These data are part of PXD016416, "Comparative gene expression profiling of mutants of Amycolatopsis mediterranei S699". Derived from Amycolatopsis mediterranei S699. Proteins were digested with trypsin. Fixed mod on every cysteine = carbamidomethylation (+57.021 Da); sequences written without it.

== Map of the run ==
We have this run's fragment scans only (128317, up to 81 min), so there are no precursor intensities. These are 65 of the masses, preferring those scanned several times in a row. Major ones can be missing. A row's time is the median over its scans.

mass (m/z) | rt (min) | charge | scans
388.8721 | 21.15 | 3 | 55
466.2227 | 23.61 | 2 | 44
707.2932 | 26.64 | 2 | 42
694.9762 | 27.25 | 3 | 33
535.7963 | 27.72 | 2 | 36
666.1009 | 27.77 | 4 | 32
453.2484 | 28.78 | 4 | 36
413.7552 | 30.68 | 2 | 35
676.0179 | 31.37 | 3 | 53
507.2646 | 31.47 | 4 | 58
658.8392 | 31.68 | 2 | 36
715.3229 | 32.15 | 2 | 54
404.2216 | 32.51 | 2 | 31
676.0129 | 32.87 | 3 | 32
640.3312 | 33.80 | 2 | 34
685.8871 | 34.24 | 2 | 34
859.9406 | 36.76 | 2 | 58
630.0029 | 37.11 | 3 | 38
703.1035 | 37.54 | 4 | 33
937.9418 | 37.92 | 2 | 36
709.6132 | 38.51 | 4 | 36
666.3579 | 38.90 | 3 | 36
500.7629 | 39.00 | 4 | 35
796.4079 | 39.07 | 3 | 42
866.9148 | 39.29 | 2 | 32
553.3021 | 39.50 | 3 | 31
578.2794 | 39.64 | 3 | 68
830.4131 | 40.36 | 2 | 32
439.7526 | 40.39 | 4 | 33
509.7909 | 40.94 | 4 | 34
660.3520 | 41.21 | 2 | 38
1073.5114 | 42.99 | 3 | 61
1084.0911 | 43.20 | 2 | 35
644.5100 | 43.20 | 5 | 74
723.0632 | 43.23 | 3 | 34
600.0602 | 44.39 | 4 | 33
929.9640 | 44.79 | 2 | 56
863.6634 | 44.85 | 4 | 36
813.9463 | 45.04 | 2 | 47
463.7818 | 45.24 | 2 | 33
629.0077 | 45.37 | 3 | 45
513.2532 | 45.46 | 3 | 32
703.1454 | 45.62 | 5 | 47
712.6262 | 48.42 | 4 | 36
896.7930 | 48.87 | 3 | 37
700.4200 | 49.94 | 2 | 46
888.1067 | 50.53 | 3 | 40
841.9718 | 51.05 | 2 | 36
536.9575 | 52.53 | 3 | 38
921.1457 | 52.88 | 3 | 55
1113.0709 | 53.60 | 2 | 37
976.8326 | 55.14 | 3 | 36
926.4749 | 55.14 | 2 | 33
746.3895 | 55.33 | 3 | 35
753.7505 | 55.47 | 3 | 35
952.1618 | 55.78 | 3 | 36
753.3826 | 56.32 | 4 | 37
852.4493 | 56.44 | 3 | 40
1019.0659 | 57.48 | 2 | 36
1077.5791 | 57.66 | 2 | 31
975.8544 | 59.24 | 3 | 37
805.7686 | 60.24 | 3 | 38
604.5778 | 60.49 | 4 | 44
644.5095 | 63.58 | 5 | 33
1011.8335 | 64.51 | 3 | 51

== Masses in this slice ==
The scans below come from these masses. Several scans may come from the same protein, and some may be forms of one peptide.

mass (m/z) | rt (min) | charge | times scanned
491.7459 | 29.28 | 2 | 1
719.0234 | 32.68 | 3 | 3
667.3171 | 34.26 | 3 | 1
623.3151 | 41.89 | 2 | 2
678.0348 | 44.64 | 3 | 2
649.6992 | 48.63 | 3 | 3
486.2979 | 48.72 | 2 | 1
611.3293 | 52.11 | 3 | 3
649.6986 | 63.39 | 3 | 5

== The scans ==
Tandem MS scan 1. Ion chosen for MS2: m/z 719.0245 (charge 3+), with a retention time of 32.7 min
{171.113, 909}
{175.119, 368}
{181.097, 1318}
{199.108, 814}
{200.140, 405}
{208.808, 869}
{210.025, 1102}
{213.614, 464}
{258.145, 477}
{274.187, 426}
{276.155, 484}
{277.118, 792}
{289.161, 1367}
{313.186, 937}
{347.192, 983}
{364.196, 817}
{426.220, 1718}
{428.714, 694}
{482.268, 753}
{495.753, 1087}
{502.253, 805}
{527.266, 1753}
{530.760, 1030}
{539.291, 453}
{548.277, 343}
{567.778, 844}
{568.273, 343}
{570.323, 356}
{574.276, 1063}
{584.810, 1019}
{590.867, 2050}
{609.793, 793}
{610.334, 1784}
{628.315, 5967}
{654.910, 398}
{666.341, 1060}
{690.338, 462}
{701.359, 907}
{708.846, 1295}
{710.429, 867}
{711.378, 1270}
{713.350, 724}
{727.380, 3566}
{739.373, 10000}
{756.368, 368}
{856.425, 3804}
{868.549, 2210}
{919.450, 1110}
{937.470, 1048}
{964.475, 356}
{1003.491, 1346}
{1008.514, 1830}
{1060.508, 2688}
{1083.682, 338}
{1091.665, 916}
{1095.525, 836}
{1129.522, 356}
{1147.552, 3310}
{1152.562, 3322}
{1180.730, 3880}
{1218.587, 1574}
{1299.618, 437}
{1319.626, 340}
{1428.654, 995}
What it could be: {"RVPEGAEPTASGFEVTTHGGR": "99%"}
Source protein: Imidazole glycerol phosphate synthase subunit HisF (hisF, A0A9R0U7M2)
Fragment matches: 171.113 -> int(PT-CO); 175.119 -> y1; 181.097 -> int(PT-H2O); 199.108 -> int(PT); 213.614 -> y4++; 277.118 -> int(FE); 289.161 -> y3; 364.196 -> y7++; 426.220 -> y4; 428.714 -> y8++; 482.268 -> b4; 495.753 -> b10-H2O++; 502.253 -> y9++; 527.266 -> y5; 530.760 -> y10++; 539.291 -> b5; 548.277 -> b11++; 567.778 -> b12-H2O++; 568.273 -> b12-NH3++; 574.276 -> y11++; 609.793 -> y12++; 610.334 -> b6; 628.315 -> y6; 708.846 -> y14++; 711.378 -> a7; 713.350 -> parent-NH3+++; 727.380 -> y7; 739.373 -> b7; 856.425 -> y8; 919.450 -> b9-H2O; 937.470 -> b9; 1003.491 -> y9; 1008.514 -> b10; 1060.508 -> y10; 1095.525 -> b11; 1129.522 -> y11-H2O; 1147.552 -> y11; 1152.562 -> b12; 1218.587 -> y12; 1299.618 -> b13; 1319.626 -> y13; 1428.654 -> b14

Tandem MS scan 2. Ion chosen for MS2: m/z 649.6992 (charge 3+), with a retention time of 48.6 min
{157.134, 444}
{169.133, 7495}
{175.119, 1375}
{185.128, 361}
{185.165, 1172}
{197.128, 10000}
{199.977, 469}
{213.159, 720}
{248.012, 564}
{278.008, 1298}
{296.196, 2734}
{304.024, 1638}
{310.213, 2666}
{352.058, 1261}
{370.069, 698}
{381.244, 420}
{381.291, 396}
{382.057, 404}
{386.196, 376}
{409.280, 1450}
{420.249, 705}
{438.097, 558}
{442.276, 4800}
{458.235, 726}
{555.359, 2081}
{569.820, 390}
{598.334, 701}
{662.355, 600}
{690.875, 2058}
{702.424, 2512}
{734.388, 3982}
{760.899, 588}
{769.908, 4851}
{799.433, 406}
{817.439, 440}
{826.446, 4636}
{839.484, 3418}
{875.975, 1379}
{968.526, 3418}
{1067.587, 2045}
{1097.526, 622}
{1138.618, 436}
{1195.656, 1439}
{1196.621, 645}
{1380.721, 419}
What it could be: {"VPVIASGGAGAVEHFLPAVR": "99%"}
Source protein: Imidazole glycerol phosphate synthase subunit HisF (hisF, A0A9R0U7M2)
Fragment matches: 157.134 -> int(IA-CO); 169.133 -> a2; 175.119 -> y1; 185.128 -> int(IA); 185.165 -> int(VI-CO); 197.128 -> b2; 213.159 -> int(VI); 296.196 -> b3; 310.213 -> int(PVI); 409.280 -> b4; 420.249 -> y7++; 442.276 -> y4; 555.359 -> y5; 569.820 -> y10++; 598.334 -> y11++; 662.355 -> y13++; 690.875 -> y14++; 702.424 -> y6; 734.388 -> y15++; 760.899 -> y16-H2O++; 769.908 -> y16++; 817.439 -> y17-H2O++; 826.446 -> y17++; 839.484 -> y7; 875.975 -> y18++; 968.526 -> y8; 1067.587 -> y9; 1195.656 -> y11; 1380.721 -> y14

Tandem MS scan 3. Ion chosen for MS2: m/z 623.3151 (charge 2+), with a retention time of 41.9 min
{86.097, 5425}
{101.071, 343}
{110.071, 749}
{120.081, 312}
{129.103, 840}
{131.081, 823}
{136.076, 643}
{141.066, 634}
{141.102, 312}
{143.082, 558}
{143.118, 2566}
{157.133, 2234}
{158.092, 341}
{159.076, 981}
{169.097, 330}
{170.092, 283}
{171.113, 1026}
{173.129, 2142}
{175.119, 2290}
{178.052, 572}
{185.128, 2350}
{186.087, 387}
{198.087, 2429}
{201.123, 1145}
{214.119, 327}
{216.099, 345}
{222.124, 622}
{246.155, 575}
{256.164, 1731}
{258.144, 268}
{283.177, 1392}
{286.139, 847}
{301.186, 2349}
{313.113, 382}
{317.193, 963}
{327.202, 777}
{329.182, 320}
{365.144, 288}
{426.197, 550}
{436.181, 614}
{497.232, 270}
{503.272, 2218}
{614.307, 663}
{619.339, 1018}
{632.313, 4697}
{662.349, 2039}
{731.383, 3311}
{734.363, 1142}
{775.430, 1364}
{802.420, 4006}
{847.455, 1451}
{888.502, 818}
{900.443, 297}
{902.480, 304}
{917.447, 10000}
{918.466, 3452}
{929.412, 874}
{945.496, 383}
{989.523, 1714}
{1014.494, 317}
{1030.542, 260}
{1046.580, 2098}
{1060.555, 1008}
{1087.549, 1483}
What it could be: {"GTGIDAVEWAAR": "99%"}
Source protein: Imidazole glycerol phosphate synthase subunit HisF (hisF, A0A9R0U7M2)
Fragment matches: 86.097 -> imm(L/I); 131.081 -> a2; 141.066 -> b2-H2O; 143.082 -> int(AA); 143.118 -> int(GI-CO); 158.092 -> y1-NH3; 159.076 -> b2; 171.113 -> int(GI); 175.119 -> y1; 198.087 -> b3-H2O; 216.099 -> b3; 246.155 -> y2; 286.139 -> int(GID); 301.186 -> a4; 317.193 -> y3; 329.182 -> b4; 426.197 -> b5-H2O; 497.232 -> b6-H2O; 503.272 -> y4; 632.313 -> y5; 731.383 -> y6; 802.420 -> y7; 917.447 -> y8; 1087.549 -> y10
Probable second peptide in the scan: ALAAALDLETTR (2+, m/z 622.85): 185.128 -> b2; 256.164 -> b3; 327.202 -> b4; 619.339 -> y5; 734.363 -> y6; 847.455 -> y7; 989.523 -> y9; 1060.555 -> y10

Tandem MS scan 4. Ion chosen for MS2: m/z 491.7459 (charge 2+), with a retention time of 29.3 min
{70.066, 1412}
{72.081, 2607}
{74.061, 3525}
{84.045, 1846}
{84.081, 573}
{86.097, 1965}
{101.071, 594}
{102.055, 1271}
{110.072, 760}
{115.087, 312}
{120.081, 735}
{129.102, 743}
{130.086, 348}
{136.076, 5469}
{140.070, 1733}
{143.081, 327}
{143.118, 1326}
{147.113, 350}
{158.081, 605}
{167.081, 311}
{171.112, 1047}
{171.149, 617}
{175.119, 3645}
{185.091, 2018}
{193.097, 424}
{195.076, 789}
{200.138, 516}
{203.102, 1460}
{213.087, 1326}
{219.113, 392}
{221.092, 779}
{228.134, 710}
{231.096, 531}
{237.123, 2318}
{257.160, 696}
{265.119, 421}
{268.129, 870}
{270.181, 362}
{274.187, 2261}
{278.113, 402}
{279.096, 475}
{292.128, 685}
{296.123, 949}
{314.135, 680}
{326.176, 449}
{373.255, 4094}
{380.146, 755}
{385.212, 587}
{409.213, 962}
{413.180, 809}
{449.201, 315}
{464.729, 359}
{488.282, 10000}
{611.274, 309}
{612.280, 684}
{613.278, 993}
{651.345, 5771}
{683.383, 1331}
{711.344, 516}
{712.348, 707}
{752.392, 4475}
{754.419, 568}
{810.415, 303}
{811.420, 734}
What it could be: {"ETTYDVVR": "99%"}
Source protein: Imidazole glycerol phosphate synthase subunit HisF (hisF, A0A9R0U7M2)
Fragment matches: 72.081 -> imm(V); 74.061 -> imm(T); 84.045 -> imm(E-H2O); 102.055 -> a1; 136.076 -> imm(Y); 175.119 -> y1; 203.102 -> a2; 213.087 -> b2-H2O; 231.096 -> b2; 237.123 -> int(TY-CO); 257.160 -> y2-NH3; 265.119 -> int(TY); 274.187 -> y2; 279.096 -> int(YD); 314.135 -> b3-H2O; 326.176 -> y5++; 373.255 -> y3; 380.146 -> int(TYD); 488.282 -> y4; 651.345 -> y5; 752.392 -> y6

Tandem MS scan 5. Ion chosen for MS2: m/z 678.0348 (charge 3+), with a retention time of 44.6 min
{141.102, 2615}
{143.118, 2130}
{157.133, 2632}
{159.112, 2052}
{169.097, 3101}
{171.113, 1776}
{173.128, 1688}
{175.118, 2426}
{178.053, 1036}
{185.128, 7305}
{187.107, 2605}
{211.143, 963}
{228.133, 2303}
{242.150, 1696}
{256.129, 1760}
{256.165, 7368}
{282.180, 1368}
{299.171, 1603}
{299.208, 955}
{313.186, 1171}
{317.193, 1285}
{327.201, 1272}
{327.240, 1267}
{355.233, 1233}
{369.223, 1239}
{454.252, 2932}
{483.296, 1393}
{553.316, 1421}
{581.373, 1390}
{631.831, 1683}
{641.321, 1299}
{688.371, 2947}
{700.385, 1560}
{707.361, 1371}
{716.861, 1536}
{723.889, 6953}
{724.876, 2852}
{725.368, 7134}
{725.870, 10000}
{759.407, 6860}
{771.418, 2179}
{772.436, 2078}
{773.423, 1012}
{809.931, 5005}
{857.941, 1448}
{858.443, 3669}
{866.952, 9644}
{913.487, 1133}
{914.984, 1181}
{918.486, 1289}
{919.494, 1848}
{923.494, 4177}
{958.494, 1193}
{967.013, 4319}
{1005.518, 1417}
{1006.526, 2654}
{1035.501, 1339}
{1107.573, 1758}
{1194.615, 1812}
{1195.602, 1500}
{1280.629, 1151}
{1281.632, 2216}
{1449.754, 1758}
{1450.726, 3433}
What it could be: {"VSINTAAIARPEFLSEASR": "99%"}
Source protein: Imidazole glycerol phosphate synthase subunit HisF (hisF, A0A9R0U7M2)
Fragment matches: 159.112 -> a2; 169.097 -> b2-H2O; 175.118 -> y1; 187.107 -> b2; 282.180 -> b3-H2O; 327.201 -> int(AAIA); 631.831 -> y11++; 688.371 -> y12++; 723.889 -> y13++; 759.407 -> y14++; 809.931 -> y15++; 857.941 -> y16-H2O++; 858.443 -> y16-NH3++; 866.952 -> y16++; 914.984 -> y17-NH3++; 923.494 -> y17++; 958.494 -> y18-NH3++; 967.013 -> y18++; 1035.501 -> y9
Probable second peptide in the scan: LAAVAGVPASSTSFAFVHAAR (3+, m/z 677.37): 185.128 -> b2; 256.165 -> b3; 317.193 -> y3; 355.233 -> b4; 454.252 -> y4; 483.296 -> b6; 700.385 -> y6

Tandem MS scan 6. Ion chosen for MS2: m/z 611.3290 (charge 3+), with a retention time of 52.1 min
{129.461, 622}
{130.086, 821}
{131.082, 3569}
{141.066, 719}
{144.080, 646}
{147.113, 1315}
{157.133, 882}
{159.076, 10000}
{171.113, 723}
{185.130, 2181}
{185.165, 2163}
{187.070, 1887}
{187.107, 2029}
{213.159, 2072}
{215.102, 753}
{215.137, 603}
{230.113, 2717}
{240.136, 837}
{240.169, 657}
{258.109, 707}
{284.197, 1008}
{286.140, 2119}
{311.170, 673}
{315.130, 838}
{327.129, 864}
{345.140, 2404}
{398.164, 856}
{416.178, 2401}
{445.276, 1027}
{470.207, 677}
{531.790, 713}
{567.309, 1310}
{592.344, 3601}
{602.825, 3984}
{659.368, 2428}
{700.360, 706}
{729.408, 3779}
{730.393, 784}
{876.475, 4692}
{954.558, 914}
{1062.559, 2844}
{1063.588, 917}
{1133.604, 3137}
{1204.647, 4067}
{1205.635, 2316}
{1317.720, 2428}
What it could be: {"TGADAVLAASVFHFGQLK": "99%"}
Source protein: Imidazole glycerol phosphate synthase subunit HisF (hisF, A0A9R0U7M2)
Fragment matches: 130.086 -> y1-NH3; 131.082 -> a2; 141.066 -> b2-H2O; 147.113 -> y1; 157.133 -> int(LA-CO); 159.076 -> b2; 171.113 -> int(AV); 185.130 -> int(LA); 185.165 -> int(VL-CO); 187.070 -> int(AD); 187.107 -> int(SV); 213.159 -> int(VL); 230.113 -> b3; 258.109 -> int(ADA); 284.197 -> int(AVL); 286.140 -> int(DAV); 315.130 -> int(GADA); 327.129 -> b4-H2O; 345.140 -> b4; 398.164 -> b5-H2O; 416.178 -> b5; 445.276 -> y4; 531.790 -> y9++; 567.309 -> y10++; 592.344 -> y5; 602.825 -> y11++; 659.368 -> y12++; 729.408 -> y6; 876.475 -> y7; 1133.604 -> y10; 1204.647 -> y11; 1317.720 -> y12

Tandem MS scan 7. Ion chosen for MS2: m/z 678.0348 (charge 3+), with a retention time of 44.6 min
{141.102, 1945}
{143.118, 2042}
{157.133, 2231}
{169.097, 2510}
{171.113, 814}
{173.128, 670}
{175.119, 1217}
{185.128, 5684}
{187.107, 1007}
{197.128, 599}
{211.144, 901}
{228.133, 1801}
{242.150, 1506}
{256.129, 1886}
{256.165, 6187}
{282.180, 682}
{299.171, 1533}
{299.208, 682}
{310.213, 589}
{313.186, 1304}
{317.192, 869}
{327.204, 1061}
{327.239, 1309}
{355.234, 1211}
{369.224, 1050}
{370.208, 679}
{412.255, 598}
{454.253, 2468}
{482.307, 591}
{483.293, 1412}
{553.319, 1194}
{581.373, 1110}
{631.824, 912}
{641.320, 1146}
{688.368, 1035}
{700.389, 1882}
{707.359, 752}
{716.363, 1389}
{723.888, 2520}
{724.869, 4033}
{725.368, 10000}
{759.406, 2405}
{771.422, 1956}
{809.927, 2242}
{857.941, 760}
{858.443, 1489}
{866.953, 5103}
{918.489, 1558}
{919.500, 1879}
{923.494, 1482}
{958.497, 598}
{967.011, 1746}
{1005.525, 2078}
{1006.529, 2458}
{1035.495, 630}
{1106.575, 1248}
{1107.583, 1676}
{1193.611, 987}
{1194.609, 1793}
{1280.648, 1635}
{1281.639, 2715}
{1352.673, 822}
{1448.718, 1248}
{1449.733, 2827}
Same precursor as scan 5 and at about the same time. Shared peaks include scan 5's y11++, y12++, y13++, y14++, y15++, y16++, y17++ and y18++.
What it could be: {"VSINTAAIARPEFLSEASR": "99%"}
Source protein: Imidazole glycerol phosphate synthase subunit HisF (hisF, A0A9R0U7M2)
Fragment matches: 169.097 -> b2-H2O; 175.119 -> y1; 187.107 -> b2; 282.180 -> b3-H2O; 327.204 -> int(AAIA); 631.824 -> y11++; 688.368 -> y12++; 723.888 -> y13++; 759.406 -> y14++; 809.927 -> y15++; 857.941 -> y16-H2O++; 858.443 -> y16-NH3++; 866.953 -> y16++; 923.494 -> y17++; 958.497 -> y18-NH3++; 967.011 -> y18++; 1035.495 -> y9
Probable second peptide in the scan: LAAVAGVPASSTSFAFVHAAR (3+, m/z 677.37): 185.128 -> b2; 256.165 -> b3; 317.192 -> y3; 355.234 -> b4; 454.253 -> y4; 483.293 -> b6; 553.319 -> y5; 700.389 -> y6; 771.422 -> y7; 918.489 -> y8; 1005.525 -> y9; 1106.575 -> y10; 1193.611 -> y11; 1448.718 -> y14

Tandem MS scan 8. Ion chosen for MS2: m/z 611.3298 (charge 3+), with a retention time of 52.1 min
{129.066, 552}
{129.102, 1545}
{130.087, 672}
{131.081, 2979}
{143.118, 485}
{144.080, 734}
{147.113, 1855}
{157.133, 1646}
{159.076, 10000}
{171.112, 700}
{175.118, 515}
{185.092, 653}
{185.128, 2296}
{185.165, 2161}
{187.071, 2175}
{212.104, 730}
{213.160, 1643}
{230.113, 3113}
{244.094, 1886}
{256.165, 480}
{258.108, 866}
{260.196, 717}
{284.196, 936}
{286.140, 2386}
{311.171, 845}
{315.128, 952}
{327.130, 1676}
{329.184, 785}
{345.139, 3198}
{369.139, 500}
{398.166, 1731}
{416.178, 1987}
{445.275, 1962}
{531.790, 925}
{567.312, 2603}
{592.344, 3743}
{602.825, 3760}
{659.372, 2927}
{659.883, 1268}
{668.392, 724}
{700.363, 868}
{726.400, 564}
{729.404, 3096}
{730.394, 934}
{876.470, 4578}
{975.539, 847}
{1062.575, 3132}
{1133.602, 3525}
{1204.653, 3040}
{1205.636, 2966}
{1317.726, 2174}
The same precursor as scan 6 and at about the same time. The peaks in common include scan 6's y7, y9++, y10, y10++, y11, y11++, y12 and y12++.
What it could be: {"TGADAVLAASVFHFGQLK": "99%"}
Source protein: Imidazole glycerol phosphate synthase subunit HisF (hisF, A0A9R0U7M2)
Fragment matches: 129.066 -> int(GA); 129.102 -> y1-H2O; 130.087 -> y1-NH3; 131.081 -> a2; 143.118 -> int(AV-CO); 147.113 -> y1; 157.133 -> int(LA-CO); 159.076 -> b2; 171.112 -> int(AV); 185.128 -> int(LA); 185.165 -> int(VL-CO); 187.071 -> int(AD); 212.104 -> b3-H2O; 213.160 -> int(VL); 230.113 -> b3; 244.094 -> int(GAD); 256.165 -> int(LAA); 258.108 -> int(ADA); 260.196 -> y2; 284.196 -> int(AVL); 286.140 -> int(DAV); 315.128 -> int(GADA); 327.130 -> b4-H2O; 329.184 -> int(AASV); 345.139 -> b4; 398.166 -> b5-H2O; 416.178 -> b5; 445.275 -> y4; 531.790 -> y9++; 567.312 -> y10++; 592.344 -> y5; 602.825 -> y11++; 659.372 -> y12++; 729.404 -> y6; 876.470 -> y7; 975.539 -> y8; 1062.575 -> y9; 1133.602 -> y10; 1204.653 -> y11; 1317.726 -> y12

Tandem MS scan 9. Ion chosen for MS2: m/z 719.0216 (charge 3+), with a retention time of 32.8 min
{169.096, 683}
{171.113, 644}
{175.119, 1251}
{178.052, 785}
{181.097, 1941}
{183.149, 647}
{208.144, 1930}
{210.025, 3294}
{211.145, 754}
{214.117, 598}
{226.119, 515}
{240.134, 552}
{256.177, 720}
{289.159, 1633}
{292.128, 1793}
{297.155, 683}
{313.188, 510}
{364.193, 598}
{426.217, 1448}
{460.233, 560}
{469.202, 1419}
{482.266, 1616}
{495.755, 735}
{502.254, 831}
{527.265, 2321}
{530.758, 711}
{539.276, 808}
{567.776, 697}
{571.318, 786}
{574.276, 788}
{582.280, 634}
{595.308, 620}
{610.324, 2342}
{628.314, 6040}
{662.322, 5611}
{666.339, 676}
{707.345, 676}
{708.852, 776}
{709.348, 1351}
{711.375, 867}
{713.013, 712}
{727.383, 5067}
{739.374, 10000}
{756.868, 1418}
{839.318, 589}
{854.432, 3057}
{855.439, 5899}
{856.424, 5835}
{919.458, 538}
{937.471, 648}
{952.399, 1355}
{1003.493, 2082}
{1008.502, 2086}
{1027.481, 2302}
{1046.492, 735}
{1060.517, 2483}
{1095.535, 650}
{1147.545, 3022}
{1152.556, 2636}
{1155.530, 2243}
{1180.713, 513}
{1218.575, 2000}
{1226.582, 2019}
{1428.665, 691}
The same precursor as scan 1 and at about the same time. Shared peaks include scan 1's y9, y9++, y10, y10++, y11, y11++, y12 and y14++.
What it could be: {"RVPEGAEPTASGFEVTTHGGR": "99%"}
Source protein: Imidazole glycerol phosphate synthase subunit HisF (hisF, A0A9R0U7M2)
Fragment matches: 175.119 -> y1; 256.177 -> b2; 289.159 -> y3; 292.128 -> int(SGF); 297.155 -> b6-NH3++; 364.193 -> y7++; 426.217 -> y4; 460.233 -> b9-H2O++; 482.266 -> b4; 495.755 -> b10-H2O++; 502.254 -> y9++; 527.265 -> y5; 530.758 -> y10++; 539.276 -> b11-H2O++; 567.776 -> b12-H2O++; 574.276 -> y11++; 610.324 -> b6; 628.314 -> y6; 708.852 -> y14++; 711.375 -> a7; 713.013 -> parent-H2O+++; 727.383 -> y7; 739.374 -> b7; 856.424 -> y8; 919.458 -> b9-H2O; 937.471 -> b9; 1003.493 -> y9; 1008.502 -> b10; 1060.517 -> y10; 1095.535 -> b11; 1147.545 -> y11; 1152.556 -> b12; 1218.575 -> y12; 1428.665 -> b14

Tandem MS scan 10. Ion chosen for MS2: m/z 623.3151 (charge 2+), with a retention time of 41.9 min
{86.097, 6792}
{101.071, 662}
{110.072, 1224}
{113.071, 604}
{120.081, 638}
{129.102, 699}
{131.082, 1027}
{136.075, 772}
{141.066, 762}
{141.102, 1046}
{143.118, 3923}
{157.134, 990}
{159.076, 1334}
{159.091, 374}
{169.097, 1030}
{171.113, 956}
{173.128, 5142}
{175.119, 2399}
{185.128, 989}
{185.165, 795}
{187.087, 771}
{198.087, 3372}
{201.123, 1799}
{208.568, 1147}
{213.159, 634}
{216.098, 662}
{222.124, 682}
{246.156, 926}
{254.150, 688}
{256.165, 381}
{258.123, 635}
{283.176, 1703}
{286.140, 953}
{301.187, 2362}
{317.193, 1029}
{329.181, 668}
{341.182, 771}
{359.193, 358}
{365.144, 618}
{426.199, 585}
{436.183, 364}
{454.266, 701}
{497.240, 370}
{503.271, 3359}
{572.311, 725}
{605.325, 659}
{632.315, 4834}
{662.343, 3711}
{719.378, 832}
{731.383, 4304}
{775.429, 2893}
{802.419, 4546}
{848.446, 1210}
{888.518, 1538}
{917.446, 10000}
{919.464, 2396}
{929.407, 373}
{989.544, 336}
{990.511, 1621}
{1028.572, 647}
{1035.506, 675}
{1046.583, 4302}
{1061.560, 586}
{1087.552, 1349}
Same precursor as scan 3 and at about the same time. Recurring here: scan 3's y2, y3, y4, y5, y6, y7, y8 and y10.
What it could be: {"GTGIDAVEWAAR": "99%"}
Source protein: Imidazole glycerol phosphate synthase subunit HisF (hisF, A0A9R0U7M2)
Fragment matches: 86.097 -> imm(L/I); 131.082 -> a2; 141.066 -> b2-H2O; 143.118 -> int(GI-CO); 159.076 -> b2; 159.091 -> imm(W); 171.113 -> int(GI); 175.119 -> y1; 198.087 -> b3-H2O; 216.098 -> b3; 246.156 -> y2; 258.123 -> int(WA); 286.140 -> int(GID); 301.187 -> a4; 317.193 -> y3; 329.181 -> b4; 426.199 -> b5-H2O; 497.240 -> b6-H2O; 503.271 -> y4; 632.315 -> y5; 731.383 -> y6; 802.419 -> y7; 917.446 -> y8; 1087.552 -> y10
Probable second peptide in the scan: TVGTLLGSEITR (2+, m/z 623.85): 201.123 -> b2; 359.193 -> b4; 605.325 -> y5; 662.343 -> y6; 775.429 -> y7; 888.518 -> y8; 1046.583 -> y10

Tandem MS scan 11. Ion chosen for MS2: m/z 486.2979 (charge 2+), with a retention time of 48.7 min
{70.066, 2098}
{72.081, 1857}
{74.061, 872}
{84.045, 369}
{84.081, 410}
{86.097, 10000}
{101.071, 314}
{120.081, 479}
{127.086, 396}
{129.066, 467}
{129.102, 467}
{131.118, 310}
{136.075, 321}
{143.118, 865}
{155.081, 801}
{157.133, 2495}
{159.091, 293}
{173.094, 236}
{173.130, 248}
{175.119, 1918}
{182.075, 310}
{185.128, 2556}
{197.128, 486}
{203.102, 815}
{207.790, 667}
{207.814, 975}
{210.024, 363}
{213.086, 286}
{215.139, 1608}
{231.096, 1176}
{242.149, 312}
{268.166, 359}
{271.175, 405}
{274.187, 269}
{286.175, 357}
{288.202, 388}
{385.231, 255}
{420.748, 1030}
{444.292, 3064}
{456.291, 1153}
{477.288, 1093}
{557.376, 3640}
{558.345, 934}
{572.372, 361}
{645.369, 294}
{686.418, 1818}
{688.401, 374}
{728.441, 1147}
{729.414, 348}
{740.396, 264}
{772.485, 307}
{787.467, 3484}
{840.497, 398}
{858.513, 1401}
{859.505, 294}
What it could be: {"LATELGVLR": "99%"}
Source protein: Acetoin utilization protein AcuC (RAM_12300, A0A9R0U7W6)
Fragment matches: 72.081 -> imm(V); 74.061 -> imm(T); 84.045 -> imm(E-H2O); 86.097 -> imm(L/I); 155.081 -> int(AT-H2O); 157.133 -> a2; 173.094 -> int(AT); 175.119 -> y1; 185.128 -> b2; 203.102 -> int(TE-CO); 213.086 -> int(TE-H2O); 231.096 -> int(TE); 268.166 -> b3-H2O; 271.175 -> y2-NH3; 286.175 -> b3; 288.202 -> y2; 385.231 -> y7-H2O++; 420.748 -> y8-H2O++; 444.292 -> y4; 477.288 -> parent-H2O++; 557.376 -> y5; 686.418 -> y6; 787.467 -> y7; 840.497 -> y8-H2O

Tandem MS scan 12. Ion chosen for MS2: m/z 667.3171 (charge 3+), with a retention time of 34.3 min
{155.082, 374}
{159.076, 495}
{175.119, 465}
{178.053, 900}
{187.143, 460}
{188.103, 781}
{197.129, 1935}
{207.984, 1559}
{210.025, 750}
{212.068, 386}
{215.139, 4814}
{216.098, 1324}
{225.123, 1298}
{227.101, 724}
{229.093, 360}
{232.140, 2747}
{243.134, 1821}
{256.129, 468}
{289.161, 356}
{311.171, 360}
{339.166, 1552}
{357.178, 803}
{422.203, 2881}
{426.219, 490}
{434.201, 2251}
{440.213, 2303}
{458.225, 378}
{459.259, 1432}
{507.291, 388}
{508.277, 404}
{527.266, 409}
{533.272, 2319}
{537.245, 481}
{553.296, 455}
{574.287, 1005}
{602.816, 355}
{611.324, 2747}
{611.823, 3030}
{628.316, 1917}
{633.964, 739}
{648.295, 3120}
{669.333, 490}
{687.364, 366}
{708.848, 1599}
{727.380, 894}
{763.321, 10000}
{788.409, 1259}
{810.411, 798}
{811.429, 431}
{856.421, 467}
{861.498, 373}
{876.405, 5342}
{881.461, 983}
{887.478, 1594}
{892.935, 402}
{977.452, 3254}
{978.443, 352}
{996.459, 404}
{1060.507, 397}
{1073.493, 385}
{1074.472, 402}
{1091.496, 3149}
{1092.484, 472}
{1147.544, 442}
What it could be: {"VPEGAEPTASGFEVTTHGGR as its M+1 isotope": "90%"}
Source protein: Imidazole glycerol phosphate synthase subunit HisF (hisF, A0A9R0U7M2)
Fragment matches: 175.119 -> y1; 197.129 -> b2; 232.140 -> y2; 289.161 -> y3; 426.219 -> y4; 527.266 -> y5; 574.287 -> y11++; 628.316 -> y6; 633.964 -> y19+++; 708.848 -> y14++; 727.380 -> y7; 856.421 -> y8; 978.443 -> b11-H2O; 996.459 -> b11; 1060.507 -> y10; 1147.544 -> y11

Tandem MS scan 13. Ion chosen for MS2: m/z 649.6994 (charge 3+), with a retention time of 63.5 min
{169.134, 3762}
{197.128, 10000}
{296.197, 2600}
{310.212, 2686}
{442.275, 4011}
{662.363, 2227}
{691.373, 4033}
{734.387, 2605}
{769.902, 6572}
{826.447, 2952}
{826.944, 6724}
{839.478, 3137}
Same precursor as scan 2, but 15 min later. Recurring here: that scan's b2, b3, y4, y7, y13++, y15++, y16++ and y17++.
What it could be: {"VPVIASGGAGAVEHFLPAVR": "90%"}
Source protein: Imidazole glycerol phosphate synthase subunit HisF (hisF, A0A9R0U7M2)
Fragment matches: 169.134 -> a2; 197.128 -> b2; 296.197 -> b3; 310.212 -> int(PVI); 442.275 -> y4; 662.363 -> y13++; 734.387 -> y15++; 769.902 -> y16++; 826.447 -> y17++; 839.478 -> y7

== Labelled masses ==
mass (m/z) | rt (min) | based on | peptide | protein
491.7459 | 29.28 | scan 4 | ETTYDVVR | hisF
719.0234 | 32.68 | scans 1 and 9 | RVPEGAEPTASGFEVTTHGGR | hisF
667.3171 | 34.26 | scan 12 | VPEGAEPTASGFEVTTHGGR as its M+1 isotope | hisF
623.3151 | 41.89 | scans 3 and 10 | GTGIDAVEWAAR | hisF
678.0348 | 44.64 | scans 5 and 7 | VSINTAAIARPEFLSEASR | hisF
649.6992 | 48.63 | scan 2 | VPVIASGGAGAVEHFLPAVR | hisF
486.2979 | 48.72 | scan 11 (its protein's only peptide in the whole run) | LATELGVLR | Acetoin utilization protein AcuC (A0A9R0U7W6) (rests on one peptide)
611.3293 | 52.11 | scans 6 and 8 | TGADAVLAASVFHFGQLK | hisF
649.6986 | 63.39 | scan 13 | VPVIASGGAGAVEHFLPAVR | hisF

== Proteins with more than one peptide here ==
- Scans 1, 2, 3, 4, 5, 6, 7, 8, 9, 10, 12 and 13: 7 peptides of Imidazole glycerol phosphate synthase subunit HisF (hisF, A0A9R0U7M2). These scans cover residues 61-68, 101-119, 134-154, 156-167 and 204-241 of its 257 residues.